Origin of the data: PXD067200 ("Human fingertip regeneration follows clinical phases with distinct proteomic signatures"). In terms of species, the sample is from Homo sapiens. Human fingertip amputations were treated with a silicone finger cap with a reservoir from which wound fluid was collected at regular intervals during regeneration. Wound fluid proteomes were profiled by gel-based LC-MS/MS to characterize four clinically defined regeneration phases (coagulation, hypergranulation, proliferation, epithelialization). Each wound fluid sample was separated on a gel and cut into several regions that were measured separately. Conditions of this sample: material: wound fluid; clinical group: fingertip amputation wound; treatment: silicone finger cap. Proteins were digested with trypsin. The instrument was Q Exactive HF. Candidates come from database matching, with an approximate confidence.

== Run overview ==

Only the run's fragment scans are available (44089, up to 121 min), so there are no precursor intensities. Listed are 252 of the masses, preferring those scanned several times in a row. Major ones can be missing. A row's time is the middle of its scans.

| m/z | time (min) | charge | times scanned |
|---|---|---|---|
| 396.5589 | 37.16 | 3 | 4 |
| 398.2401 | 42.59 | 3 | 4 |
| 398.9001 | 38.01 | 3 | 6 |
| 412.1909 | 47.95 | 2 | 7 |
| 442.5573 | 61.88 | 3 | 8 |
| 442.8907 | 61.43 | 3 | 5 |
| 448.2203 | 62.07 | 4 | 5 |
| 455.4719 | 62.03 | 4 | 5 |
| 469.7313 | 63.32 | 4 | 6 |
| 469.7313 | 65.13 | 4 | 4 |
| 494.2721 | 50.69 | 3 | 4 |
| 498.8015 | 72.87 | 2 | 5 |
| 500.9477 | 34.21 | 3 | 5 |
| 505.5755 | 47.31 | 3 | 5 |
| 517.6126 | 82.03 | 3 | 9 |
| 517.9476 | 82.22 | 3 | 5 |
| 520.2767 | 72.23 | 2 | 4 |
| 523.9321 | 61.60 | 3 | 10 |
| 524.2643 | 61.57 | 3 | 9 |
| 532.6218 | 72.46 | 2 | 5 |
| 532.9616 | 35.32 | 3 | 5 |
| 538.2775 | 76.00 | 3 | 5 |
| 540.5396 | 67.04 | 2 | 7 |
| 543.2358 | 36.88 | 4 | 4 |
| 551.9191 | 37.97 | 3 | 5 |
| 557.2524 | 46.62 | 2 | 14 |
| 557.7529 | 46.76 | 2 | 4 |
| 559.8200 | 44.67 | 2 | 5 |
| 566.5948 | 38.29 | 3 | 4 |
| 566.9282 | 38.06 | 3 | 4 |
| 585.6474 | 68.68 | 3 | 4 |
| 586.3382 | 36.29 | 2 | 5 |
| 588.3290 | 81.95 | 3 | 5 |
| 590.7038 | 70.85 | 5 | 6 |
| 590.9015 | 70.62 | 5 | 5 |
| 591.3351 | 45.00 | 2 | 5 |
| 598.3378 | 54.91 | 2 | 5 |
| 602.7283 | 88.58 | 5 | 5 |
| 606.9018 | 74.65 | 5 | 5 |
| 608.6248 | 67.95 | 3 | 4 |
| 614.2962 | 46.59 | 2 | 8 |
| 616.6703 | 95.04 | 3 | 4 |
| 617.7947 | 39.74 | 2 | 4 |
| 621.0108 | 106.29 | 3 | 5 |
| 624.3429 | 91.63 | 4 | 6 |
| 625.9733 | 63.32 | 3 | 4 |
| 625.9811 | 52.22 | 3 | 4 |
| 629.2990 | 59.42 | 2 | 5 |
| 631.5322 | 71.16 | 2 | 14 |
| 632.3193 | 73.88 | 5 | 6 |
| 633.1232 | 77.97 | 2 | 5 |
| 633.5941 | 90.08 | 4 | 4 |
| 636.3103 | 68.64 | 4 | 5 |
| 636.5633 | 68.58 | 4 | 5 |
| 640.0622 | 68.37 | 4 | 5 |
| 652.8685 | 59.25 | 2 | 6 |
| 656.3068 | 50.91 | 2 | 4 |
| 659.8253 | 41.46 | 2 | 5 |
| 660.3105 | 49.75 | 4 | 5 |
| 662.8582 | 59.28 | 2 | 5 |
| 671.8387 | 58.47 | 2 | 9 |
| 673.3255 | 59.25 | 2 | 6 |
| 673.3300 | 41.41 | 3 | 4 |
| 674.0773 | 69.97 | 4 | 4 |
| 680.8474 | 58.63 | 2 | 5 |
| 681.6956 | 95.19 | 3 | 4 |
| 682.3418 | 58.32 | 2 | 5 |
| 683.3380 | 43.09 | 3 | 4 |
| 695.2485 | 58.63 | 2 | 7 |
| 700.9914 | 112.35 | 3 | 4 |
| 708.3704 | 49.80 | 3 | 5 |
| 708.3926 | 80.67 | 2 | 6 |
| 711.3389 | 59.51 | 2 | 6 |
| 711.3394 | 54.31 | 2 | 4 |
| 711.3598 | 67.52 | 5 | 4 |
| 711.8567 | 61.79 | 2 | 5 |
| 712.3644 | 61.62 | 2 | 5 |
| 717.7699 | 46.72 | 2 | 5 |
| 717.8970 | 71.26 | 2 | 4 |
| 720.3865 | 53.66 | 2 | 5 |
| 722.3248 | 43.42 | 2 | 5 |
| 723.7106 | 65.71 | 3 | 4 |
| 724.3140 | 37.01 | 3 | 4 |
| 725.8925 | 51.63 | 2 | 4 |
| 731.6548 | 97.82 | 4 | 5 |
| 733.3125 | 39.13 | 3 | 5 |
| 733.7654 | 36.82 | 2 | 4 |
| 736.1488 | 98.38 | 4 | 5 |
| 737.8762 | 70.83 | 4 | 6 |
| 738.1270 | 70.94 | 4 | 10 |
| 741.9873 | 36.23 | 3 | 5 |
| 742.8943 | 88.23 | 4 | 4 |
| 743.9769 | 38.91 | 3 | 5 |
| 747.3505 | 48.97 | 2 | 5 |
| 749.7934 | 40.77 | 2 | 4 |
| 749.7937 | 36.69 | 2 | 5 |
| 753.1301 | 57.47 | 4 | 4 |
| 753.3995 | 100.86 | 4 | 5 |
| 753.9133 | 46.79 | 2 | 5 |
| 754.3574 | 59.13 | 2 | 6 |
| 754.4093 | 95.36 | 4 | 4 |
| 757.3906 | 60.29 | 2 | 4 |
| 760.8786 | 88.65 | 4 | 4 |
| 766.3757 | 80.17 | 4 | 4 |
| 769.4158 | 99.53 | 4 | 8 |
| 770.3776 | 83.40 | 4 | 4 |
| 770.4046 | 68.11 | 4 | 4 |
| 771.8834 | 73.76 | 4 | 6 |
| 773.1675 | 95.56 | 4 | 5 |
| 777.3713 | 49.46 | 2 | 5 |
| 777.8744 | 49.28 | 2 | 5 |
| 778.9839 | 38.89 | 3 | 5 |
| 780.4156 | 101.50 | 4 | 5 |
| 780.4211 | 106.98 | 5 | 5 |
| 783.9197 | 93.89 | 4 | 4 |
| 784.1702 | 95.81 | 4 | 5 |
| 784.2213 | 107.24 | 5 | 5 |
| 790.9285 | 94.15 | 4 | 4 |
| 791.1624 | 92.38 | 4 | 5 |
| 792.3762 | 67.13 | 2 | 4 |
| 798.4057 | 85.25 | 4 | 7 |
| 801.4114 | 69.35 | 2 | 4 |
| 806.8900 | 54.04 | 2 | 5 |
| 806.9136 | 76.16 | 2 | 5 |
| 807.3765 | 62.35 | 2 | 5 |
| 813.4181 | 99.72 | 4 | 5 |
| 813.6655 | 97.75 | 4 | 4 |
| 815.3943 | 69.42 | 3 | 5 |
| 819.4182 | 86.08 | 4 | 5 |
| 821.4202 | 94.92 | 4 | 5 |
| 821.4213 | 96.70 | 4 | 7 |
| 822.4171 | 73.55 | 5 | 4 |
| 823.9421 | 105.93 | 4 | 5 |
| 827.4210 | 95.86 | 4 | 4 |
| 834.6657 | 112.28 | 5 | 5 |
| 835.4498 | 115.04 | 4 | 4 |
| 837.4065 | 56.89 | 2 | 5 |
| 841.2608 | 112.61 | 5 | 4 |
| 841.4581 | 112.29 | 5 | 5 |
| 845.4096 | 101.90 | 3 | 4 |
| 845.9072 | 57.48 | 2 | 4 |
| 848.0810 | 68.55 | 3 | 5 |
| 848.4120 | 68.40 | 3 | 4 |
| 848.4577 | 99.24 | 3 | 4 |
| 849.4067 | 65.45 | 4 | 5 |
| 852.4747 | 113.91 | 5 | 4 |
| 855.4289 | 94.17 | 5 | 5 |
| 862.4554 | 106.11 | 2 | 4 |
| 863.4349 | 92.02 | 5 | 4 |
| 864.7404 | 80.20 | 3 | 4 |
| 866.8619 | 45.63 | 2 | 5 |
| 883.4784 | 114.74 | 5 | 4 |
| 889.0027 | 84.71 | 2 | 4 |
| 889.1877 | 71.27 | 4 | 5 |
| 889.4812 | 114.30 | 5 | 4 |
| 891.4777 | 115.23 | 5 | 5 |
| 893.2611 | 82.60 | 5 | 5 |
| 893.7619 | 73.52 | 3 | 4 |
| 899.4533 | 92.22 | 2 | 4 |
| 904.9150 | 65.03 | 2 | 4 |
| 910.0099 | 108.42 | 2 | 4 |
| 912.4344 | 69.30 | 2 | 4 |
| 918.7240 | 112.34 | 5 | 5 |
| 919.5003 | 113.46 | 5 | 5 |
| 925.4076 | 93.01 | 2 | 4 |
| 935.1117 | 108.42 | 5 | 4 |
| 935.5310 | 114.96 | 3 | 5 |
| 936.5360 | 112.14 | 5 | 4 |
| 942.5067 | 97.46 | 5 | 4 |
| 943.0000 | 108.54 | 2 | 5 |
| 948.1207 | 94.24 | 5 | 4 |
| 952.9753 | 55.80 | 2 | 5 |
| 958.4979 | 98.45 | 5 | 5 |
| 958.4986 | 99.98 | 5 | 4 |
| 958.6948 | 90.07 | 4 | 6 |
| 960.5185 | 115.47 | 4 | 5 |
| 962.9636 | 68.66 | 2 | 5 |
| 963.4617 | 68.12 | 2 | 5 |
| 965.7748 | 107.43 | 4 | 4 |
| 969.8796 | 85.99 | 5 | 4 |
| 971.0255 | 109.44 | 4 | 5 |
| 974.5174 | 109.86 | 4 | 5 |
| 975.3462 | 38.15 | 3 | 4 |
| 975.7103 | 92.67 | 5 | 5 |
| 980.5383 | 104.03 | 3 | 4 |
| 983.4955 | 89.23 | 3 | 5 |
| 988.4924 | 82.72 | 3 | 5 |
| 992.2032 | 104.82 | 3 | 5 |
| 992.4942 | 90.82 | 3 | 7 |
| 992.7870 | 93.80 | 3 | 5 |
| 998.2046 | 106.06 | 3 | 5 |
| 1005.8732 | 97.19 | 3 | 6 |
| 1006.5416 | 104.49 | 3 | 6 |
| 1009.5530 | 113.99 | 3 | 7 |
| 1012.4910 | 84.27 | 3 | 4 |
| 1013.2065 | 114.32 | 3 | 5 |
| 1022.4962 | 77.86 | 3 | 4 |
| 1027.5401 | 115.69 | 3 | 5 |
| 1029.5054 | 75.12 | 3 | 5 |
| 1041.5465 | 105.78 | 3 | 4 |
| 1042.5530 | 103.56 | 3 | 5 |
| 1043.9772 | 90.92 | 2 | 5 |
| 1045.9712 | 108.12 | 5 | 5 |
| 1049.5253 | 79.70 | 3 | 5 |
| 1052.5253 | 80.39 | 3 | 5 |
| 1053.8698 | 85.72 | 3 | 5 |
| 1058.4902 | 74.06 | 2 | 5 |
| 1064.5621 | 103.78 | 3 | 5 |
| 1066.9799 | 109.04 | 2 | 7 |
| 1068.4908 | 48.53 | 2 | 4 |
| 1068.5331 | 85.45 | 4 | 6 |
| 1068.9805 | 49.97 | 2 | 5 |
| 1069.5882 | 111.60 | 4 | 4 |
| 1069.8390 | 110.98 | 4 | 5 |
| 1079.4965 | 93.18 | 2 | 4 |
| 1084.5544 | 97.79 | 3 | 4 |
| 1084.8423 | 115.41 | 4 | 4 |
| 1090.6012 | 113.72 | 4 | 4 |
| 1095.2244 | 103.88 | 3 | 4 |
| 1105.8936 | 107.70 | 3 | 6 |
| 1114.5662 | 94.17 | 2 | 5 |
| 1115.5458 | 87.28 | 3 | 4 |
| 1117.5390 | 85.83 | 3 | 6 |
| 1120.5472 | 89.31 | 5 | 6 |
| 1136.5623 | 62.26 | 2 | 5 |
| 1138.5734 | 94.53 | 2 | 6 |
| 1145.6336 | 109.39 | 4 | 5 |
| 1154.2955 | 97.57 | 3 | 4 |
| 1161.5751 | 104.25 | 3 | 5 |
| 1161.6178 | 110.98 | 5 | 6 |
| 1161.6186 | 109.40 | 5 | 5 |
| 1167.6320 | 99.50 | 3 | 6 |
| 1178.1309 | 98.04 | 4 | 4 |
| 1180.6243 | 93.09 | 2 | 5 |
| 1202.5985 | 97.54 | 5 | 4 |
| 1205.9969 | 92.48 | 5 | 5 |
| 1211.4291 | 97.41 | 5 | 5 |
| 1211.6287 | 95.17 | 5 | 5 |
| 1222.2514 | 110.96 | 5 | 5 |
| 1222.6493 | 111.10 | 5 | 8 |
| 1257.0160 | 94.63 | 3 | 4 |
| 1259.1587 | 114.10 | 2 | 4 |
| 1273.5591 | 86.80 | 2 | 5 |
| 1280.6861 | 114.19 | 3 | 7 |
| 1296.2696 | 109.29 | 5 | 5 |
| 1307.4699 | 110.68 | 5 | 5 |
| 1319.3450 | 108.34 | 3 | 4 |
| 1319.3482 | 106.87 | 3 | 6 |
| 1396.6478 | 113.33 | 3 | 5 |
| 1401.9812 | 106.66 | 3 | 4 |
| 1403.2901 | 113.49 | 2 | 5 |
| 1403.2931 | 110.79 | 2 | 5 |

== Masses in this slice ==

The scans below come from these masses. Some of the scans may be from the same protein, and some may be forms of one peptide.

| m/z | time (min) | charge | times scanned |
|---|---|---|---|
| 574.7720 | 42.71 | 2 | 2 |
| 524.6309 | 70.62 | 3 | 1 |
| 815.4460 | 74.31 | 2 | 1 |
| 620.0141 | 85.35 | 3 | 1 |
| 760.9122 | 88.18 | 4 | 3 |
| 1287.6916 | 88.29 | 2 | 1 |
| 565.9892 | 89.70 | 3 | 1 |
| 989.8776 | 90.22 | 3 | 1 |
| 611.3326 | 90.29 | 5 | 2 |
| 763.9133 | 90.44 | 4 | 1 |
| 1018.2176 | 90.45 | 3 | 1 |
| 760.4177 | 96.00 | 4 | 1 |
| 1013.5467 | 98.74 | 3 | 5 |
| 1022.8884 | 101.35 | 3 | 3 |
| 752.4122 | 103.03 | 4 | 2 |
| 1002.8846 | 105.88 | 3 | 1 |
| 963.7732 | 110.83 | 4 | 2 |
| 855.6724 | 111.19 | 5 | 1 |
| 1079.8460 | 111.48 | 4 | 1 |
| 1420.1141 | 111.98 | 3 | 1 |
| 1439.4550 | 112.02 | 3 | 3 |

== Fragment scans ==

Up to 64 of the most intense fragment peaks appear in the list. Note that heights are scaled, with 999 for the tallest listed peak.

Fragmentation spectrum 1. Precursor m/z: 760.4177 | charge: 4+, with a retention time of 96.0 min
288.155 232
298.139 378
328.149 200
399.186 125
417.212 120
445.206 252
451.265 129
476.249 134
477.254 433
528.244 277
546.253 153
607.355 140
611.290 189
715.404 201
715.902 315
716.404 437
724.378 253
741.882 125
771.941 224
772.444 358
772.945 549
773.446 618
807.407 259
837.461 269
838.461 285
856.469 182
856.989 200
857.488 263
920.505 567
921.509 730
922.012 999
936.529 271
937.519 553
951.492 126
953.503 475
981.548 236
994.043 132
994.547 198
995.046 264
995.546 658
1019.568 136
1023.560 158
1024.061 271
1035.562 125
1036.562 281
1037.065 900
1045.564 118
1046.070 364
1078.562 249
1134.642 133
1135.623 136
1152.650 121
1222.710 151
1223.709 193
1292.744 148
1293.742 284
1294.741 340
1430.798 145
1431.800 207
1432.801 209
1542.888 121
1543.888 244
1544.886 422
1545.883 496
Putative peptide: unassigned

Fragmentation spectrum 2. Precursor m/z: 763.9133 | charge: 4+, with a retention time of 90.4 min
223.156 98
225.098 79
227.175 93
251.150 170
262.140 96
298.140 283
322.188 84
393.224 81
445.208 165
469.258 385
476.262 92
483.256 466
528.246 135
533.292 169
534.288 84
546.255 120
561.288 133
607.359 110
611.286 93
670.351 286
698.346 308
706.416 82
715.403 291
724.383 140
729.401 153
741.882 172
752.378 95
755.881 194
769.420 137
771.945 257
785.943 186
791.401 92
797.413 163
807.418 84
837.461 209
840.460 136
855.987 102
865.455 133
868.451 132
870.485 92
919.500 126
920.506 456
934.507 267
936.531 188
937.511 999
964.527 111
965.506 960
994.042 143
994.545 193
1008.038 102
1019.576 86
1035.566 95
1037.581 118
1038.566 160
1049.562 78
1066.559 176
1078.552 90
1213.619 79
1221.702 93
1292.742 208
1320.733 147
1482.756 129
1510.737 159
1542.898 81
Putative peptide: LLSHC[Carbamidomethyl]LLVTLAAHLPAEFTPAVHAS[Formyl]LDK, probability 0.40; or LLSHC[Carbamidomethyl]LLVTLAAHLPAEFT[Formyl]PAVHASLDK, probability 0.40; or something else, probability 0.20
Too few site-determining ions to place the modification firmly.
Annotation (first sequence):
m/z 262.140: y(2) +DK
m/z 561.288: y(5) +AS[Formyl]L
m/z 698.346: y(6) +H
m/z 797.413: y(7) +V
m/z 868.451: y(8) +A
m/z 965.506: y(9) +P
m/z 483.256: y(9) 2+
m/z 1066.559: y(10) +T
m/z 1213.619: y(11) +F
m/z 1510.737: y(14) +PAE
m/z 755.881: y(14) 2+
m/z 227.175: b(2) +LL
m/z 724.383: b(6)
m/z 837.461: b(7) +L
m/z 936.531: b(8) +V
m/z 1037.581: b(9) +T
m/z 1221.702: b(11) +LA
m/z 1292.742: b(12) +A
m/z 715.403: b(13) 2+ +H
m/z 1542.898: b(14) +L
m/z 771.945: b(14) 2+
m/z 855.987: b(16) 2+ +PA
m/z 920.506: b(17) 2+ +E
m/z 994.042: b(18) 2+ +F
m/z 1019.576: b(9)-H2O
m/z 1035.566: b(19)-H2O 2+
m/z 223.156: int. HL-CO
m/z 225.098: int. SH
m/z 251.150: int. HL
m/z 298.140: int. PAE
m/z 322.188: int. AHL
m/z 393.224: int. LAAH
m/z 445.208: int. PAEF
m/z 476.262: int. PAVHA
m/z 546.255: int. PAEFT
m/z 994.545: b(18) 2+ isotope

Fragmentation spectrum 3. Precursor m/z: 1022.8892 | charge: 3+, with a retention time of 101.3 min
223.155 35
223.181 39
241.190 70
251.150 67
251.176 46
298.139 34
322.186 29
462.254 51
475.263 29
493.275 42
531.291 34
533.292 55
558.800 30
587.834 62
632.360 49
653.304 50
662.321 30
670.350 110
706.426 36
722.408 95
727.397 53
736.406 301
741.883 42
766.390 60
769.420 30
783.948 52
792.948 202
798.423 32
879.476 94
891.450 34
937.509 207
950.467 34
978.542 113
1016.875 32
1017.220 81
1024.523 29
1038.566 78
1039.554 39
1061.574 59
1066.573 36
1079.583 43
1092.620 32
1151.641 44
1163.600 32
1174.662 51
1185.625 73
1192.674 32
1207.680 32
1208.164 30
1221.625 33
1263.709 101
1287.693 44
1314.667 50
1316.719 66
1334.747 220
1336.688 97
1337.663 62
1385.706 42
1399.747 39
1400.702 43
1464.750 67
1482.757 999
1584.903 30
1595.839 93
Putative peptide: [Acetyl]-LLSHC[Carbamidomethyl]LLVTLAAHLPAEFTPAVHASLDK, probability 0.85; or something else, probability 0.15
Annotation:
m/z 462.254: y(4)
m/z 533.292: y(5) +A
m/z 670.350: y(6) +H
m/z 769.420: y(7) +V
m/z 937.509: y(9) +PA
m/z 1038.566: y(10) +T
m/z 1185.625: y(11) +F
m/z 1314.667: y(12) +E
m/z 1385.706: y(13) +A
m/z 1482.757: y(14) +P
m/z 741.883: y(14) 2+
m/z 1595.839: y(15) +L
m/z 798.423: y(15) 2+
m/z 1207.680: y(23) 2+
m/z 1287.693: y(24) 2+ +C[Carbamidomethyl]
m/z 1399.747: y(26) 2+ +SH
m/z 493.275: b(4)
m/z 653.304: b(5) +C[Carbamidomethyl]
m/z 766.390: b(6) +L
m/z 879.476: b(7) +L
m/z 978.542: b(8) +V
m/z 1079.583: b(9) +T
m/z 1192.674: b(10) +L
m/z 1263.709: b(11) +A
m/z 632.360: b(11) 2+
m/z 1334.747: b(12) +A
m/z 736.406: b(13) 2+ +H
m/z 1584.903: b(14) +L
m/z 792.948: b(14) 2+
m/z 1464.750: y(14)-H2O
m/z 251.176: b(2)-H2O
m/z 475.263: b(4)-H2O
m/z 1061.574: b(9)-H2O
m/z 531.291: b(9)-H2O 2+
m/z 1174.662: b(10)-H2O
m/z 587.834: b(10)-H2O 2+
m/z 727.397: b(13)-H2O 2+
m/z 783.948: b(14)-H2O 2+
m/z 241.190: a(2)
m/z 1016.875: prec-H2O 3+
m/z 223.155: int. HL-CO
m/z 251.150: int. HL
m/z 298.139: int. PAE
m/z 322.186: int. AHL

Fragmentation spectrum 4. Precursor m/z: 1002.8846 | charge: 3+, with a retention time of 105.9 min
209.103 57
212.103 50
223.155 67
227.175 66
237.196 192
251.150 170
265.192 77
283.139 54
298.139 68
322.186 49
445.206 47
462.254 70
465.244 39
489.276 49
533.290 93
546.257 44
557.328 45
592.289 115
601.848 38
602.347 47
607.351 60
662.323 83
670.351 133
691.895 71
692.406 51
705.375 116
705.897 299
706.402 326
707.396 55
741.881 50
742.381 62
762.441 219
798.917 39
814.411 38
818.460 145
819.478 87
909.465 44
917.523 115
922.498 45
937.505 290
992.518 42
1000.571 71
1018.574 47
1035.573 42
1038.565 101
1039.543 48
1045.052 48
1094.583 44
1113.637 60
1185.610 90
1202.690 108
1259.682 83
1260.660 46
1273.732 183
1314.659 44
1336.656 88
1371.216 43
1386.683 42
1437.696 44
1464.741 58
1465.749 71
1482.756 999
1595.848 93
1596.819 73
Putative peptide: LLS[Dehydrated]HC[Carbamidomethyl]LLVTLAAHLPAEFTPAVHASLDK, probability 0.35; or something else, probability 0.65
Annotation:
m/z 462.254: y(4)
m/z 533.290: y(5) +A
m/z 670.351: y(6) +H
m/z 937.505: y(9) +PAV
m/z 1038.565: y(10) +T
m/z 1185.610: y(11) +F
m/z 1314.659: y(12) +E
m/z 1482.756: y(14) +PA
m/z 741.881: y(14) 2+
m/z 1595.848: y(15) +L
m/z 1045.052: y(20) 2+
m/z 1094.583: y(21) 2+ +V
m/z 227.175: b(2) +LL
m/z 602.347: b(11) 2+
m/z 706.402: b(13) 2+ +AH
m/z 1035.573: b(19) 2+
m/z 1464.741: y(14)-H2O
m/z 1465.749: y(14)-NH3
m/z 209.103: int. AH
m/z 223.155: int. HL-CO
m/z 251.150: int. HL
m/z 298.139: int. PAE
m/z 322.186: int. AHL
m/z 445.206: int. PAEF
m/z 546.257: int. PAEFT
m/z 742.381: y(14) 2+ isotope

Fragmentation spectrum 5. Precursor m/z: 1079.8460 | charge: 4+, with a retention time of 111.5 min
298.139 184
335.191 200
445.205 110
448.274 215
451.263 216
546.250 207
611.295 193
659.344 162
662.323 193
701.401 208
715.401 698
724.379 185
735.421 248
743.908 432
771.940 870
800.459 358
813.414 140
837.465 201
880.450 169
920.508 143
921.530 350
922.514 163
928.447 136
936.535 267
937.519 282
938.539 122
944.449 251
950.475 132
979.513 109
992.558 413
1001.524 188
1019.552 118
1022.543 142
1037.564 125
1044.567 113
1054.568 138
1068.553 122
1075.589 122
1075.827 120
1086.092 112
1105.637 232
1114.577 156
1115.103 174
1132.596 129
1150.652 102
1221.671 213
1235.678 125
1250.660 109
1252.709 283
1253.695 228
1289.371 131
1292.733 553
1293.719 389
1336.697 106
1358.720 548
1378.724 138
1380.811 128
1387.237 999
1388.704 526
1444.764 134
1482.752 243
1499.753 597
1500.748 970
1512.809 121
Putative peptide: no confident match

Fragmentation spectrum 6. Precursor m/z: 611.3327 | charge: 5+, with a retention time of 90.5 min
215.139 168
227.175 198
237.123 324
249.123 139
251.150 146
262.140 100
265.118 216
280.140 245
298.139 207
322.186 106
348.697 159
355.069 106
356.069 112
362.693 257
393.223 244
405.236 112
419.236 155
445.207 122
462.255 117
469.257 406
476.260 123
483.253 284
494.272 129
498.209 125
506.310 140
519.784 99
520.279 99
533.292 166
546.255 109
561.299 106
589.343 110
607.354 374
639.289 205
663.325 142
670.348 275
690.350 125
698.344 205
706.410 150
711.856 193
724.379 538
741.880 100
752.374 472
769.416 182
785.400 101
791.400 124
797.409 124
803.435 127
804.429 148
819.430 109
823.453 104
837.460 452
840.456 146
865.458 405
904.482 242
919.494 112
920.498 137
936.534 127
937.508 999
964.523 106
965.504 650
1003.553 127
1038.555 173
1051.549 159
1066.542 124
Putative peptide: unassigned

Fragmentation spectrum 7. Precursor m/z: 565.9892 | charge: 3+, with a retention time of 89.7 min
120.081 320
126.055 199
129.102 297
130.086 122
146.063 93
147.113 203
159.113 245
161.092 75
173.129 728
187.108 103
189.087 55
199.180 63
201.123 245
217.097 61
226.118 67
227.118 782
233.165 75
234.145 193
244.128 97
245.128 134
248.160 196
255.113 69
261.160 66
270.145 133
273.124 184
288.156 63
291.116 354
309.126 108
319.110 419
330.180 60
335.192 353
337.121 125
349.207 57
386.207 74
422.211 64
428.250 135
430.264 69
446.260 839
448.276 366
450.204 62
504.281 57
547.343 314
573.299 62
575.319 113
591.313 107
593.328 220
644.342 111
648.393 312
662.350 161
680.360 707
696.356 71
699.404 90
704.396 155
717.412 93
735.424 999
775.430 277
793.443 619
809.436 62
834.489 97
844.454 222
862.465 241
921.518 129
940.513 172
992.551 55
Putative peptide: SLDKFLASVSTVLTSK, probability 0.99
Annotation:
m/z 147.113: y(1) +K
m/z 234.145: y(2) +S
m/z 335.192: y(3) +T
m/z 448.276: y(4) +L
m/z 547.343: y(5) +V
m/z 648.393: y(6) +T
m/z 735.424: y(7) +S
m/z 834.489: y(8) +V
m/z 921.518: y(9) +S
m/z 992.551: y(10) +A
m/z 201.123: b(2) +SL
m/z 591.313: b(5) +DKF
m/z 704.396: b(6) +L
m/z 775.430: b(7) +A
m/z 862.465: b(8) +S
m/z 129.102: y(1)-H2O
m/z 130.086: y(1)-NH3
m/z 430.264: y(4)-H2O
m/z 717.412: y(7)-H2O
m/z 573.299: b(5)-H2O
m/z 844.454: b(8)-H2O
m/z 173.129: a(2)
m/z 288.156: a(3)
m/z 159.113: int. SV-CO
m/z 161.092: int. ST-CO
m/z 187.108: int. SV
m/z 189.087: int. ST
m/z 233.165: int. FL-CO
m/z 244.128: int. DK
m/z 261.160: int. FL
m/z 504.281: int. LDKF
m/z 120.081: immonium F

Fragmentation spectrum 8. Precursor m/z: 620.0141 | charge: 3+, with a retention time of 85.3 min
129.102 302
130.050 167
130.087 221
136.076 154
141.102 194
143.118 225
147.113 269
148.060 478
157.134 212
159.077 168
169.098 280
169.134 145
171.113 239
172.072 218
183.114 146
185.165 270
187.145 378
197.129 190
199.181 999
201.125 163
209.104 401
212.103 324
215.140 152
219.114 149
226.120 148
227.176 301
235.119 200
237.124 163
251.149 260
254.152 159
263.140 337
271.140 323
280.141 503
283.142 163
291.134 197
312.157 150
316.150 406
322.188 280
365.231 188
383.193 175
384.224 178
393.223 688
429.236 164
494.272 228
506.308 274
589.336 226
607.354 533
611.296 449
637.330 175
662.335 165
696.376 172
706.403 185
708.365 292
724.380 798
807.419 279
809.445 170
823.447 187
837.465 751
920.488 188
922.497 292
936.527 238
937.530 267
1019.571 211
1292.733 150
Putative peptide: LLSHC[Carbamidomethyl]LLVTLAAHLPAE, probability 0.99
Annotation:
m/z 148.060: y(1) +E
m/z 316.150: y(3) +PA
m/z 429.236: y(4) +L
m/z 637.330: y(6) +AH
m/z 708.365: y(7) +A
m/z 922.497: y(9) +TL
m/z 227.176: b(2) +LL
m/z 611.296: b(5) +SHC[Carbamidomethyl]
m/z 724.380: b(6) +L
m/z 837.465: b(7) +L
m/z 936.527: b(8) +V
m/z 1292.733: b(12)
m/z 130.050: y(1)-H2O
m/z 807.419: y(15)-H2O 2+
m/z 1019.571: b(9)-H2O
m/z 706.403: b(13)-H2O 2+
m/z 199.181: a(2)
m/z 280.141: int. AAH
m/z 322.188: int. AHL
m/z 393.223: int. LAAH
m/z 937.530: b(8) isotope

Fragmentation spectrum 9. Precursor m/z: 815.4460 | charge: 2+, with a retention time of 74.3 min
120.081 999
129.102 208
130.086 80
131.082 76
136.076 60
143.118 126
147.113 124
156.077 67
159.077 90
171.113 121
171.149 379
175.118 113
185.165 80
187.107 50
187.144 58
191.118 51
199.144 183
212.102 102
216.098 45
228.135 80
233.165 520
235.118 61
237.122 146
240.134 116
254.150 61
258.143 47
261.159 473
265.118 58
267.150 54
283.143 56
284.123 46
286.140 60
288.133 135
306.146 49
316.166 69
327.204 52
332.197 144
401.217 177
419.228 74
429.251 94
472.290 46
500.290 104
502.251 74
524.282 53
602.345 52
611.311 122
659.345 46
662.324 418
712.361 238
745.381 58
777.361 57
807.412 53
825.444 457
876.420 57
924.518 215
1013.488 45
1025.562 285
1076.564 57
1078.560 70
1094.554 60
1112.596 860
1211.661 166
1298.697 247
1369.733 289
Putative peptide: FLASVSTVLTSK[Carboxymethyl]YR, probability 0.75; or something else, probability 0.25
Annotation:
m/z 175.118: y(1) +R
m/z 524.282: y(3) +K[Carboxymethyl]Y
m/z 611.311: y(4) +S
m/z 712.361: y(5) +T
m/z 825.444: y(6) +L
m/z 924.518: y(7) +V
m/z 1025.562: y(8) +T
m/z 1112.596: y(9) +S
m/z 1211.661: y(10) +V
m/z 1298.697: y(11) +S
m/z 1369.733: y(12) +A
m/z 261.159: b(2) +FL
m/z 332.197: b(3) +A
m/z 419.228: b(4) +S
m/z 401.217: b(4)-H2O
m/z 500.290: b(5)-H2O
m/z 233.165: a(2)
m/z 131.082: int. AS-CO
m/z 159.077: int. AS
m/z 187.107: int. SV
m/z 240.134: int. ASV-H2O
m/z 258.143: int. ASV
m/z 120.081: immonium F
m/z 136.076: immonium Y

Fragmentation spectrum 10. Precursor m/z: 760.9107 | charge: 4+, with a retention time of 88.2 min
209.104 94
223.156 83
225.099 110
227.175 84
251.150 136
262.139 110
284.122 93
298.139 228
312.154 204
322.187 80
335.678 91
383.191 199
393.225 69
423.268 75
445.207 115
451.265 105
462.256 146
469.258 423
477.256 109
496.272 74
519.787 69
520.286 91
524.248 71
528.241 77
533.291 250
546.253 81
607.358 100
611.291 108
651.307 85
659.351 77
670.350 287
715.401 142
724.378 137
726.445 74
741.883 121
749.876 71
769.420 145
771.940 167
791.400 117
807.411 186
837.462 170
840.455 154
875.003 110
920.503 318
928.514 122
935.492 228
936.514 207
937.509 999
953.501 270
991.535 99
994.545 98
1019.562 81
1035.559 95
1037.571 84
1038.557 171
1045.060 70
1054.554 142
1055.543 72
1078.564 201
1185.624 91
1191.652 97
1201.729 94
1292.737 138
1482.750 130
Putative peptide: LLSHC[Carbamidomethyl]LLVTLAAHLP[Oxidation]AEFTPAVHASLDK, probability 0.45; or LLSHC[Carbamidomethyl]LLVTLAAH[Oxidation]LPAEFTPAVHASLDK, probability 0.25; or something else, probability 0.30
Too few site-determining ions to place the modification firmly.
Annotation (first sequence):
m/z 262.139: y(2) +DK
m/z 462.256: y(4) +SL
m/z 533.291: y(5) +A
m/z 670.350: y(6) +H
m/z 335.678: y(6) 2+
m/z 769.420: y(7) +V
m/z 840.455: y(8) +A
m/z 937.509: y(9) +P
m/z 469.258: y(9) 2+
m/z 1038.557: y(10) +T
m/z 1185.624: y(11) +F
m/z 749.876: y(14) 2+ +P[Oxidation]AE
m/z 227.175: b(2) +LL
m/z 451.265: b(4) +SH
m/z 611.291: b(5) +C[Carbamidomethyl]
m/z 724.378: b(6) +L
m/z 837.462: b(7) +L
m/z 1037.571: b(9) +VT
m/z 1292.737: b(12) +LAA
m/z 715.401: b(13) 2+ +H
m/z 771.940: b(14) 2+ +L
m/z 928.514: b(17) 2+ +P[Oxidation]AE
m/z 1019.562: b(9)-H2O
m/z 423.268: a(4)
m/z 209.104: int. AH
m/z 223.156: int. HL-CO
m/z 225.099: int. SH
m/z 251.150: int. HL
m/z 322.187: int. AHL
m/z 393.225: int. LAAH

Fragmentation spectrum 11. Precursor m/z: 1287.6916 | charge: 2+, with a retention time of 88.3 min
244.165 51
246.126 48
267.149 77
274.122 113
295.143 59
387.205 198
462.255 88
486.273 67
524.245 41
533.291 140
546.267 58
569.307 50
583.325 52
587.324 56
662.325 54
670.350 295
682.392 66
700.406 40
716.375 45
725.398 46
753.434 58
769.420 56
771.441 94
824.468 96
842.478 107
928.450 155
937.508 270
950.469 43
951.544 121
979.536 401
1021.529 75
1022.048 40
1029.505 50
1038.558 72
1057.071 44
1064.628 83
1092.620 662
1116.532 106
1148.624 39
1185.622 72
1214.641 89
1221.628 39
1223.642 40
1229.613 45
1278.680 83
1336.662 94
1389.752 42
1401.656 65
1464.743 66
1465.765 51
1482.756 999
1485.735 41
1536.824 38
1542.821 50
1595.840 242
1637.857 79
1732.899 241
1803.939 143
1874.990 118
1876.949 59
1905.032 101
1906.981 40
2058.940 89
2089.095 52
Against scan 3, this peptide measures about 492.28 Da lighter. The peaks in common include that scan's y(5), y(6), y(7), y(9), y(10), y(11), y(14) and y(15). Moved by the same mass: scan 3's b(7) to 387.205 (b(3) here), b(8) to 486.273 (b(4) here), b(10) to 700.406 (b(6) here), b(11) to 771.441 (b(7) here), b(12) to 842.478 (b(8) here).
Putative peptide: C[Carbamidomethyl]LLVTLAAHLPAEFTPAVHASLDK, probability 0.99
Annotation:
m/z 462.255: y(4)
m/z 533.291: y(5) +A
m/z 670.350: y(6) +H
m/z 769.420: y(7) +V
m/z 937.508: y(9) +PA
m/z 1038.558: y(10) +T
m/z 1185.622: y(11) +F
m/z 1482.756: y(14) +PAE
m/z 1595.840: y(15) +L
m/z 1732.899: y(16) +H
m/z 1803.939: y(17) +A
m/z 1874.990: y(18) +A
m/z 2089.095: y(20) +TL
m/z 274.122: b(2) +C[Carbamidomethyl]L
m/z 387.205: b(3) +L
m/z 486.273: b(4) +V
m/z 587.324: b(5) +T
m/z 700.406: b(6) +L
m/z 771.441: b(7) +A
m/z 842.478: b(8) +A
m/z 979.536: b(9) +H
m/z 1092.620: b(10) +L
m/z 1389.752: b(13) +PAE
m/z 1536.824: b(14) +F
m/z 1637.857: b(15) +T
m/z 1905.032: b(18) +PAV
m/z 1057.071: b(20) 2+ +HA
m/z 1214.641: b(23) 2+ +SLD
m/z 1464.743: y(14)-H2O
m/z 569.307: b(5)-H2O
m/z 682.392: b(6)-H2O
m/z 753.434: b(7)-H2O
m/z 824.468: b(8)-H2O
m/z 246.126: a(2)
m/z 951.544: a(9)
m/z 1064.628: a(10)
m/z 1278.680: prec-H2O 2+

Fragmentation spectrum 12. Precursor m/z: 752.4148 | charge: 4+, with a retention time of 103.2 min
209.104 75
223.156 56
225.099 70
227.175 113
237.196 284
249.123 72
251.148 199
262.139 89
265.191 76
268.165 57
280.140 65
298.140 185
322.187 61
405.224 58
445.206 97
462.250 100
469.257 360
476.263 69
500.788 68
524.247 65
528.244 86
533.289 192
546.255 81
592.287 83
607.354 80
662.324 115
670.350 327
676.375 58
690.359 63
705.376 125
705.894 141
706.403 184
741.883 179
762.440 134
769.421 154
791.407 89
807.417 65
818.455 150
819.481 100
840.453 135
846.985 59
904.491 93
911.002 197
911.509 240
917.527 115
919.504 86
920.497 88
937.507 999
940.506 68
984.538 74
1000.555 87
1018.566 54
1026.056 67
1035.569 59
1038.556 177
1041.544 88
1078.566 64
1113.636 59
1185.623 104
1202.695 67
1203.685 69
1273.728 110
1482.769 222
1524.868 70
Compared with scan 3, the neutral mass is about 60.02 Da lighter. Shared peaks include scan 3's y(5), y(6), y(7), y(9), y(10), y(11), y(14) and y(14) 2+. Moved by the same mass, divided by the ion's charge: that scan's b(11) to 1203.685, b(13) 2+ to 706.403, b(14) to 1524.868.
Putative peptide: LLSHC[Carbamidomethyl]LLVT[Dehydrated]LAAHLPAEFTPAVHASLDK, probability 0.50; or LLS[Dehydrated]HC[Carbamidomethyl]LLVTLAAHLPAEFTPAVHASLDK, probability 0.35; or something else, probability 0.15
Too few site-determining ions to place the modification firmly.
Annotation (first sequence):
m/z 262.139: y(2) +DK
m/z 462.250: y(4) +SL
m/z 533.289: y(5) +A
m/z 670.350: y(6) +H
m/z 769.421: y(7) +V
m/z 840.453: y(8) +A
m/z 937.507: y(9) +P
m/z 469.257: y(9) 2+
m/z 1038.556: y(10) +T
m/z 1185.623: y(11) +F
m/z 1482.769: y(14) +PAE
m/z 741.883: y(14) 2+
m/z 227.175: b(2) +LL
m/z 1203.685: b(11)
m/z 706.403: b(13) 2+ +AH
m/z 1524.868: b(14) +L
m/z 846.985: b(16) 2+ +PA
m/z 911.509: b(17) 2+ +E
m/z 1035.569: b(19) 2+ +FT
m/z 919.504: y(9)-H2O
m/z 209.104: int. AH
m/z 223.156: int. HL-CO
m/z 225.099: int. SH
m/z 249.123: int. FT
m/z 251.148: int. HL
m/z 268.165: int. T[Dehydrated]LA
m/z 280.140: int. AAH
m/z 298.140: int. PAE
m/z 322.187: int. AHL
m/z 405.224: int. PAVH
m/z 445.206: int. PAEF
m/z 476.263: int. PAVHA
m/z 546.255: int. PAEFT

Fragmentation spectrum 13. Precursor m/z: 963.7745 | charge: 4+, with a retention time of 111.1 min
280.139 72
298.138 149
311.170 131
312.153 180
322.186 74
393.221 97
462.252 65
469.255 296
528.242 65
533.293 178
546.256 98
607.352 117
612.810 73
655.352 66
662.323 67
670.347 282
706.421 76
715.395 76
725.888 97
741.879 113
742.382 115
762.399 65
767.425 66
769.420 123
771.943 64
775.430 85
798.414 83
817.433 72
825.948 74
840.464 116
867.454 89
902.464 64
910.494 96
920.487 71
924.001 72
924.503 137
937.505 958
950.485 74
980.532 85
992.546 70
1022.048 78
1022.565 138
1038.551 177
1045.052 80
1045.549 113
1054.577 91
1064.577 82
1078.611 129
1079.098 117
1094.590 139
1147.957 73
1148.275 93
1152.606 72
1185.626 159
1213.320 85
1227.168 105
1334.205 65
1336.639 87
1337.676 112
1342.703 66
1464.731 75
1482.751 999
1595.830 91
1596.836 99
Putative peptide: VDPVNFK[Formyl]LLSHC[Carbamidomethyl]LLVTLAAHLPAEFTPAVHASLDK, probability 0.50; or VDPVNFKLLS[Formyl]HC[Carbamidomethyl]LLVTLAAHLPAEFTPAVHASLDK, probability 0.25; or [Formyl]-VDPVNFKLLSHC[Carbamidomethyl]LLVTLAAHLPAEFTPAVHASLDK, probability 0.05; or something else, probability 0.20
Too few site-determining ions to place the modification firmly.
Annotation (first sequence):
m/z 462.252: y(4)
m/z 533.293: y(5) +A
m/z 670.347: y(6) +H
m/z 769.420: y(7) +V
m/z 840.464: y(8) +A
m/z 937.505: y(9) +P
m/z 469.255: y(9) 2+
m/z 1038.551: y(10) +T
m/z 1185.626: y(11) +F
m/z 1482.751: y(14) +PAE
m/z 741.879: y(14) 2+
m/z 1595.830: y(15) +L
m/z 798.414: y(15) 2+
m/z 902.464: y(17) 2+ +AH
m/z 1045.052: y(20) 2+ +TLA
m/z 1094.590: y(21) 2+ +V
m/z 1147.957: y(31) 3+
m/z 1213.320: y(33) 3+ +PV
m/z 312.153: b(3) +VDP
m/z 1054.577: b(9)
m/z 1334.205: b(24) 2+
m/z 920.487: y(9)-NH3
m/z 1464.731: y(14)-H2O
m/z 924.001: b(16)-H2O 2+
m/z 980.532: b(17)-H2O 2+
m/z 280.139: int. AAH
m/z 298.138: int. PAE
m/z 311.170: int. PVN
m/z 322.186: int. AHL
m/z 393.221: int. LAAH
m/z 546.256: int. PAEFT
m/z 742.382: y(14) 2+ isotope
m/z 924.503: b(16)-H2O 2+ isotope
m/z 1045.549: y(20) 2+ isotope
m/z 1596.836: y(15) isotope

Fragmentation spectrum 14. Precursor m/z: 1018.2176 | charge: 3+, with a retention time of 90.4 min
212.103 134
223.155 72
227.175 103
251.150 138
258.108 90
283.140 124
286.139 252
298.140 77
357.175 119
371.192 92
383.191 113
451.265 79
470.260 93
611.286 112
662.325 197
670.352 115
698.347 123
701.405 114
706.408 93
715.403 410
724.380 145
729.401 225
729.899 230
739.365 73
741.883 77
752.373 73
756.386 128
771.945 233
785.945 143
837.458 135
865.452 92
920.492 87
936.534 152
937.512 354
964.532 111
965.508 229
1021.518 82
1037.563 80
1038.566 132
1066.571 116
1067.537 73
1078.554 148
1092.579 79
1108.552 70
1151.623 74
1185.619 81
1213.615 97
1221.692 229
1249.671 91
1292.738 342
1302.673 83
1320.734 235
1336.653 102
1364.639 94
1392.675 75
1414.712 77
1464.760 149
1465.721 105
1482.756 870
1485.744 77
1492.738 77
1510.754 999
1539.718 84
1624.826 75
Putative peptide: unidentified

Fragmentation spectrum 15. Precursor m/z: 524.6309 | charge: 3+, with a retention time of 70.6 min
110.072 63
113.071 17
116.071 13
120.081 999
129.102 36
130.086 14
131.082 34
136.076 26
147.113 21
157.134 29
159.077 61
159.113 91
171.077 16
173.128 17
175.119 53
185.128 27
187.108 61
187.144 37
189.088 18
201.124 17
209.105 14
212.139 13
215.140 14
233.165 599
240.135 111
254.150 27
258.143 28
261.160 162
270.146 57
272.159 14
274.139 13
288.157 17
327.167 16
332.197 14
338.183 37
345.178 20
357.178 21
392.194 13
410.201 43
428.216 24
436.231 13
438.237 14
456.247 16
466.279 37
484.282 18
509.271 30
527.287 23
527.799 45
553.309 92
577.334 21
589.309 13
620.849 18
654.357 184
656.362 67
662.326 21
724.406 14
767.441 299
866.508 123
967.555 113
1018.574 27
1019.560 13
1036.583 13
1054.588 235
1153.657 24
Putative peptide: FLASVSTVLTSKYR, probability 0.99
Annotation:
m/z 175.119: y(1) +R
m/z 338.183: y(2) +Y
m/z 466.279: y(3) +K
m/z 553.309: y(4) +S
m/z 654.357: y(5) +T
m/z 767.441: y(6) +L
m/z 866.508: y(7) +V
m/z 967.555: y(8) +T
m/z 484.282: y(8) 2+
m/z 1054.588: y(9) +S
m/z 527.799: y(9) 2+
m/z 1153.657: y(10) +V
m/z 577.334: y(10) 2+
m/z 620.849: y(11) 2+ +S
m/z 656.362: y(12) 2+ +A
m/z 261.160: b(2) +FL
m/z 332.197: b(3) +A
m/z 1036.583: y(9)-H2O
m/z 233.165: a(2)
m/z 131.082: int. AS-CO
m/z 157.134: int. LA-CO
m/z 159.077: int. AS
m/z 159.113: int. SV-CO
m/z 171.077: int. ST-H2O
m/z 173.128: int. TV-CO
m/z 185.128: int. LA
m/z 187.108: int. SV
m/z 187.144: int. LT-CO
m/z 189.088: int. ST
m/z 201.124: int. TV
m/z 215.140: int. LT
m/z 240.135: int. ASV-H2O
m/z 254.150: int. LAS-H2O
m/z 258.143: int. ASV
m/z 270.146: int. VST-H2O
m/z 272.159: int. LAS
m/z 274.139: int. SVS
m/z 288.157: int. VST
m/z 345.178: int. ASVS
m/z 120.081: immonium F
m/z 136.076: immonium Y

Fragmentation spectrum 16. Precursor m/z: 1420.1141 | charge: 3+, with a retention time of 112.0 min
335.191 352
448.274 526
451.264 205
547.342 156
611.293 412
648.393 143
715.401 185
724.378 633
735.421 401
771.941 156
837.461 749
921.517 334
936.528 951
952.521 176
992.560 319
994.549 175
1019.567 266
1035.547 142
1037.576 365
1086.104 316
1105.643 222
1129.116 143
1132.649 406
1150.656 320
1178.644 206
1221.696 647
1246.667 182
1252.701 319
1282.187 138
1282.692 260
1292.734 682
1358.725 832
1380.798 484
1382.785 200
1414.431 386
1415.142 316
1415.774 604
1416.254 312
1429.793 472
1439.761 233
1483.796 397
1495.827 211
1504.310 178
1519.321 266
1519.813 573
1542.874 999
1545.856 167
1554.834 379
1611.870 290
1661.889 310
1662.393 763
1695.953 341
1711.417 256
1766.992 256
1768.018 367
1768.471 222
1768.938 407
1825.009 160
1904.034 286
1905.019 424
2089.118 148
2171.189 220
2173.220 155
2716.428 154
Compared with scan 8, the neutral mass is about 2400.30 Da heavier. The peaks in common include that scan's b(5), b(6), b(7), b(8) and b(12). Shifted by that mass: scan 8's y(3) to 2716.428 (y(26) here).
Putative peptide: LLSHC[Carbamidomethyl]LLVTLAAHLPAEFTPAVHASLDKFLASVSTVLTSK, probability 0.99
Annotation:
m/z 335.191: y(3) +TSK
m/z 448.274: y(4) +L
m/z 547.342: y(5) +V
m/z 648.393: y(6) +T
m/z 735.421: y(7) +S
m/z 921.517: y(9) +SV
m/z 992.560: y(10) +A
m/z 1105.643: y(11) +L
m/z 1252.701: y(12) +F
m/z 1380.798: y(13) +K
m/z 1495.827: y(14) +D
m/z 1695.953: y(16) +SL
m/z 1766.992: y(17) +A
m/z 1904.034: y(18) +H
m/z 952.521: y(18) 2+
m/z 2171.189: y(21) +PAV
m/z 1086.104: y(21) 2+
m/z 2716.428: y(26)
m/z 1358.725: y(26) 2+
m/z 1483.796: y(28) 2+ +HL
m/z 1519.321: y(29) 2+ +A
m/z 1554.834: y(30) 2+ +A
m/z 1661.889: y(32) 2+ +TL
m/z 1711.417: y(33) 2+ +V
m/z 451.264: b(4)
m/z 611.293: b(5) +C[Carbamidomethyl]
m/z 724.378: b(6) +L
m/z 837.461: b(7) +L
m/z 936.528: b(8) +V
m/z 1037.576: b(9) +T
m/z 1150.656: b(10) +L
m/z 1221.696: b(11) +A
m/z 1292.734: b(12) +A
m/z 1429.793: b(13) +H
m/z 715.401: b(13) 2+
m/z 1542.874: b(14) +L
m/z 771.941: b(14) 2+
m/z 1246.667: b(23) 2+
m/z 1282.187: b(24) 2+ +A
m/z 1439.761: b(27) 2+ +SLD
m/z 1019.567: b(9)-H2O
m/z 1132.649: b(10)-H2O
m/z 1035.547: b(19)-H2O 2+
m/z 1414.431: prec-NH3 3+
m/z 1282.692: b(24) 2+ isotope
m/z 1519.813: y(29) 2+ isotope
m/z 1662.393: y(32) 2+ isotope

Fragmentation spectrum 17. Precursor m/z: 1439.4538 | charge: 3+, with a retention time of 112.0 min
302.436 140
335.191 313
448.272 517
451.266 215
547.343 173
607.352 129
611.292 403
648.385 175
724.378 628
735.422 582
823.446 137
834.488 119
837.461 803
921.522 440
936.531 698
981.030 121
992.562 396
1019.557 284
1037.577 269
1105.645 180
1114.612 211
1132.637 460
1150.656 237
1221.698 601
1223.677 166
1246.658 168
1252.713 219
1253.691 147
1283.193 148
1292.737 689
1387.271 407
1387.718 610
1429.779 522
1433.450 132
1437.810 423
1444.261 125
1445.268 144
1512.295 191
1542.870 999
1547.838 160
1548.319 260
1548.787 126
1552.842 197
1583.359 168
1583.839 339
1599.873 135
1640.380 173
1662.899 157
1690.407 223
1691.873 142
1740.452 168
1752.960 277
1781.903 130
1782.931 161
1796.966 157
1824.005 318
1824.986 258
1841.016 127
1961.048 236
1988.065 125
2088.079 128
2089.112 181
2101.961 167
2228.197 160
Relative to scan 16, this peptide measures about 58.02 Da heavier. The peaks in common include that scan's y(4), y(5), y(6), y(7), y(9), y(10), y(11) and y(12). Moved by the same mass, divided by the ion's charge: that scan's y(17) to 1824.986, y(26) 2+ to 1387.718, y(29) 2+ to 1548.319, y(30) 2+ to 1583.839, y(33) 2+ to 1740.452.
Putative peptide: LLSHC[Carbamidomethyl]LLVTLAAHLPAEFTPAVHASLDK[Carboxymethyl]FLASVSTVLTSK, probability 0.70; or something else, probability 0.30
Annotation:
m/z 335.191: y(3) +TSK
m/z 448.272: y(4) +L
m/z 547.343: y(5) +V
m/z 648.385: y(6) +T
m/z 735.422: y(7) +S
m/z 834.488: y(8) +V
m/z 921.522: y(9) +S
m/z 992.562: y(10) +A
m/z 1105.645: y(11) +L
m/z 1252.713: y(12) +F
m/z 1824.986: y(17)
m/z 1387.718: y(26) 2+
m/z 1444.261: y(27) 2+ +L
m/z 1548.319: y(29) 2+ +AH
m/z 1583.839: y(30) 2+ +A
m/z 1640.380: y(31) 2+ +L
m/z 1740.452: y(33) 2+ +VT
m/z 1796.966: y(34) 2+ +L
m/z 451.266: b(4)
m/z 611.292: b(5) +C[Carbamidomethyl]
m/z 724.378: b(6) +L
m/z 837.461: b(7) +L
m/z 936.531: b(8) +V
m/z 1037.577: b(9) +T
m/z 1150.656: b(10) +L
m/z 1221.698: b(11) +A
m/z 1292.737: b(12) +A
m/z 1429.779: b(13) +H
m/z 1542.870: b(14) +L
m/z 1246.658: b(23) 2+
m/z 1662.899: b(30) 2+
m/z 1019.557: b(9)-H2O
m/z 1132.637: b(10)-H2O
m/z 1782.931: b(33)-NH3 2+
m/z 1433.450: prec-H2O 3+

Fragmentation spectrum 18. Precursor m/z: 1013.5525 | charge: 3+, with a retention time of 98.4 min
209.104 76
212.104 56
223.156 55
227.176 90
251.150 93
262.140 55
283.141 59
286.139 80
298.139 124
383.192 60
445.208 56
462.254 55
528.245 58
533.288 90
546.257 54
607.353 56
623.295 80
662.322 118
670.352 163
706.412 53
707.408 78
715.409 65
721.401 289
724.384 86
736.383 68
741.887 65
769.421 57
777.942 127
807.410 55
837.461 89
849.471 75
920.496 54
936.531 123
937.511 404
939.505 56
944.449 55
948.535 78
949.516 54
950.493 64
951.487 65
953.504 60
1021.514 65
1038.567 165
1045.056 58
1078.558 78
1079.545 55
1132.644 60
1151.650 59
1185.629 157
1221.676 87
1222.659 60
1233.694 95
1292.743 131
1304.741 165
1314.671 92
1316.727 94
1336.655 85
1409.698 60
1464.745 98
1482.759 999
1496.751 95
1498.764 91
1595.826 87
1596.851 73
Putative peptide: no peptide assigned

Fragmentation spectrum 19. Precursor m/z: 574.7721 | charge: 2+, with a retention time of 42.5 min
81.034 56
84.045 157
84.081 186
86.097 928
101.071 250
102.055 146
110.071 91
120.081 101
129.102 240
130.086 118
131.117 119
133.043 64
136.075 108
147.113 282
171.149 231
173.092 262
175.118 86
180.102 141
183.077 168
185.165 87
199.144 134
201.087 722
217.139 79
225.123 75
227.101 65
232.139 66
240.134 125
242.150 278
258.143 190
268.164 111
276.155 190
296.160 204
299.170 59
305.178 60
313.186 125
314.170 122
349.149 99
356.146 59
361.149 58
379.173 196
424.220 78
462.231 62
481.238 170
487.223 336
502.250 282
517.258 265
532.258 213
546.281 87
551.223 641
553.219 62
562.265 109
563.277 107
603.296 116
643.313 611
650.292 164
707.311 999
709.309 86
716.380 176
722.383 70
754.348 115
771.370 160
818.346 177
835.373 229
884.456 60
Putative peptide: EALQGVGDM[Oxidation]GR, probability 0.99
Annotation:
m/z 175.118: y(1) +R
m/z 232.139: y(2) +G
m/z 379.173: y(3) +M[Oxidation]
m/z 551.223: y(5) +GD
m/z 650.292: y(6) +V
m/z 707.311: y(7) +G
m/z 835.373: y(8) +Q
m/z 201.087: b(2) +EA
m/z 314.170: b(3) +L
m/z 487.223: y(5)-CH4SO
m/z 643.313: y(7)-CH4SO
m/z 771.370: y(8)-CH4SO
m/z 818.346: y(8)-NH3
m/z 884.456: y(9)-CH4SO
m/z 183.077: b(2)-H2O
m/z 296.160: b(3)-H2O
m/z 424.220: b(4)-H2O
m/z 481.238: b(5)-H2O
m/z 102.055: a(1)
m/z 173.092: a(2)
m/z 242.150: int. LQ
m/z 299.170: int. LQG
m/z 313.186: int. ALQ
m/z 84.045: immonium E-H2O
m/z 86.097: immonium L/I
m/z 101.071: immonium Q

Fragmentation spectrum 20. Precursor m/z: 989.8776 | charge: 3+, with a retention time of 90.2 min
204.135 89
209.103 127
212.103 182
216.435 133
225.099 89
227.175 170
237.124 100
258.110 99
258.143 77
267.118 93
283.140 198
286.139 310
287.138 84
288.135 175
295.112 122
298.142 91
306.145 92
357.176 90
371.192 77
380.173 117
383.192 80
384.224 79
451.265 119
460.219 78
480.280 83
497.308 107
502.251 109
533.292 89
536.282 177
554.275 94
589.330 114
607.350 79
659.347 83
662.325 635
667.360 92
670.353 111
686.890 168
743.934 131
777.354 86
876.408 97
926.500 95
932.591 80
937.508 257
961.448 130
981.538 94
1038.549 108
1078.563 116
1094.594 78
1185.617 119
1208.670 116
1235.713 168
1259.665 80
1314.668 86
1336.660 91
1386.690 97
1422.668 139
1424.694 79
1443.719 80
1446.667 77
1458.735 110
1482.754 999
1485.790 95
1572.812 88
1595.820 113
Relative to scan 3, the neutral mass is about 99.03 Da lighter. Recurring here: that scan's y(5), y(6), y(9), y(10), y(11), y(12), y(14) and y(15). Moved by the same mass, divided by the ion's charge: that scan's b(5) to 554.275, b(6) to 667.360, b(12) to 1235.713, b(13) 2+ to 686.890.
Putative peptide: LLSHCLLVTLAAHLPAEFTPAVHASLDK, probability 0.99
Annotation:
m/z 533.292: y(5)
m/z 670.353: y(6) +H
m/z 937.508: y(9) +PAV
m/z 1038.549: y(10) +T
m/z 1185.617: y(11) +F
m/z 1314.668: y(12) +E
m/z 1482.754: y(14) +PA
m/z 1595.820: y(15) +L
m/z 1094.594: y(21) 2+
m/z 227.175: b(2) +LL
m/z 451.265: b(4) +SH
m/z 554.275: b(5) +C
m/z 667.360: b(6) +L
m/z 1235.713: b(12)
m/z 686.890: b(13) 2+ +H
m/z 258.143: y(5)-H2O 2+

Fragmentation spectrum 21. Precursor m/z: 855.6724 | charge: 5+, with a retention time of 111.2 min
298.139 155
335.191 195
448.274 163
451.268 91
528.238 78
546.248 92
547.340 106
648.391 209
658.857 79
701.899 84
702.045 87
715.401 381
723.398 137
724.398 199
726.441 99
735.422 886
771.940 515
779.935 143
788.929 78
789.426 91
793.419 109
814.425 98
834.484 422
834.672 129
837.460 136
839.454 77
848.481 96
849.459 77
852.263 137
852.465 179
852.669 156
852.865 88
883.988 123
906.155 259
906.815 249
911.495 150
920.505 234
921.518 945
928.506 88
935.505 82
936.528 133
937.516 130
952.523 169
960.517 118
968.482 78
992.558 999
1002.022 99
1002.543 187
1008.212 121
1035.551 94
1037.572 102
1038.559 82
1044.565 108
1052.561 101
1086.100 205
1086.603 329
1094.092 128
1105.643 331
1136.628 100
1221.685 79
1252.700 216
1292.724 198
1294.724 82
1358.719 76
Putative peptide: LLSHC[Carbamidomethyl]LLVTLAAH[Oxidation]LPAEFTPAVHASLDKFLASVSTVLTSK, probability 0.40; or LLSHC[Carbamidomethyl]LLVTLAAHLP[Oxidation]AEFTPAVHASLDKFLASVSTVLTSK, probability 0.30; or something else, probability 0.30
Too few site-determining ions to place the modification firmly.
Annotation (first sequence):
m/z 335.191: y(3) +TSK
m/z 448.274: y(4) +L
m/z 547.340: y(5) +V
m/z 648.391: y(6) +T
m/z 735.422: y(7) +S
m/z 834.484: y(8) +V
m/z 921.518: y(9) +S
m/z 992.558: y(10) +A
m/z 1105.643: y(11) +L
m/z 1252.700: y(12) +F
m/z 848.481: y(16) 2+
m/z 883.988: y(17) 2+ +A
m/z 952.523: y(18) 2+ +H
m/z 1086.100: y(21) 2+ +PAV
m/z 724.398: y(21) 3+
m/z 1358.719: y(26) 2+
m/z 906.155: y(26) 3+
m/z 451.268: b(4)
m/z 837.460: b(7) +C[Carbamidomethyl]LL
m/z 936.528: b(8) +V
m/z 1037.572: b(9) +T
m/z 1221.685: b(11) +LA
m/z 1292.724: b(12) +A
m/z 723.398: b(13) 2+ +H[Oxidation]
m/z 779.935: b(14) 2+ +L
m/z 928.506: b(17) 2+ +PAE
m/z 1002.022: b(18) 2+ +F
m/z 1052.561: b(19) 2+ +T
m/z 702.045: b(19) 3+
m/z 1136.628: b(21) 2+ +PA
m/z 1008.212: b(28) 3+
m/z 839.454: y(16)-H2O 2+
m/z 852.263: prec-NH3 5+
m/z 298.139: int. PAE
m/z 852.465: prec-NH3 5+ isotope
m/z 852.669: prec-NH3 5+ 2nd isotope
m/z 852.865: prec-NH3 5+ 3rd isotope
m/z 1086.603: y(21) 2+ isotope

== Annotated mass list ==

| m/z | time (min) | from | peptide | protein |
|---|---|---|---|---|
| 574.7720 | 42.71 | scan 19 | EALQGVGDM[Oxidation]GR | SAA4 |
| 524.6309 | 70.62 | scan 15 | FLASVSTVLTSKYR | HBA1 (or a close relative) |
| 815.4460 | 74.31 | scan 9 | FLASVSTVLTSK[Carboxymethyl]YR (uncertain) | HBA1 (or a close relative), if the peptide is right |
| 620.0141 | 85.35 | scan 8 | LLSHC[Carbamidomethyl]LLVTLAAHLPAE | HBA1 (or a close relative) |
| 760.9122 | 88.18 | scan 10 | LLSHC[Carbamidomethyl]LLVTLAAHLP[Oxidation]AEFTPAVHASLDK (only a guess) | HBA1 (or a close relative), if the peptide is right |
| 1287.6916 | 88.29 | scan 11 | C[Carbamidomethyl]LLVTLAAHLPAEFTPAVHASLDK | HBA1 (or a close relative) |
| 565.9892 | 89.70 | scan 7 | SLDKFLASVSTVLTSK | HBA1 (or a close relative) |
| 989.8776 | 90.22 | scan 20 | LLSHCLLVTLAAHLPAEFTPAVHASLDK | HBA1 (or a close relative) |
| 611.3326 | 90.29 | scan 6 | unknown | - |
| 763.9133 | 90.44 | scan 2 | LLSHC[Carbamidomethyl]LLVTLAAHLPAEFTPAVHAS[Formyl]LDK (site uncertain) | HBA1 (or a close relative) |
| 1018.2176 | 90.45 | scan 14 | unknown | - |
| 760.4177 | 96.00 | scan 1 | unknown | - |
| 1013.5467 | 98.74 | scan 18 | unknown | - |
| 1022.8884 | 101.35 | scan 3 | [Acetyl]-LLSHC[Carbamidomethyl]LLVTLAAHLPAEFTPAVHASLDK | HBA1 (or a close relative) |
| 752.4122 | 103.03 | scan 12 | LLSHC[Carbamidomethyl]LLVT[Dehydrated]LAAHLPAEFTPAVHASLDK (site uncertain) | HBA1 (or a close relative) |
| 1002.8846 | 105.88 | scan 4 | LLS[Dehydrated]HC[Carbamidomethyl]LLVTLAAHLPAEFTPAVHASLDK (only a guess) | HBA1 (or a close relative), if the peptide is right |
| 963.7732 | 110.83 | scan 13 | VDPVNFK[Formyl]LLSHC[Carbamidomethyl]LLVTLAAHLPAEFTPAVHASLDK (only a guess) | HBA1 (or a close relative), if the peptide is right |
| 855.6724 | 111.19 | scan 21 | LLSHC[Carbamidomethyl]LLVTLAAH[Oxidation]LPAEFTPAVHASLDKFLASVSTVLTSK (only a guess) | HBA1 (or a close relative), if the peptide is right |
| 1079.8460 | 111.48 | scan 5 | unknown | - |
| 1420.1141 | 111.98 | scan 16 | LLSHC[Carbamidomethyl]LLVTLAAHLPAEFTPAVHASLDKFLASVSTVLTSK | HBA1 (or a close relative) |
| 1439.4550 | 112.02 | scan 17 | LLSHC[Carbamidomethyl]LLVTLAAHLPAEFTPAVHASLDK[Carboxymethyl]FLASVSTVLTSK (uncertain) | HBA1 (or a close relative), if the peptide is right |

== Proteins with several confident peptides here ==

- Scans 2, 3, 7, 8, 11, 12, 15, 16 and 20: 6 peptides of Hemoglobin subunit alpha (HBA1, P69905). These scans cover residues 101-142 of its 142 residues. Scans 4, 9, 10, 13, 17 and 21 may belong here too.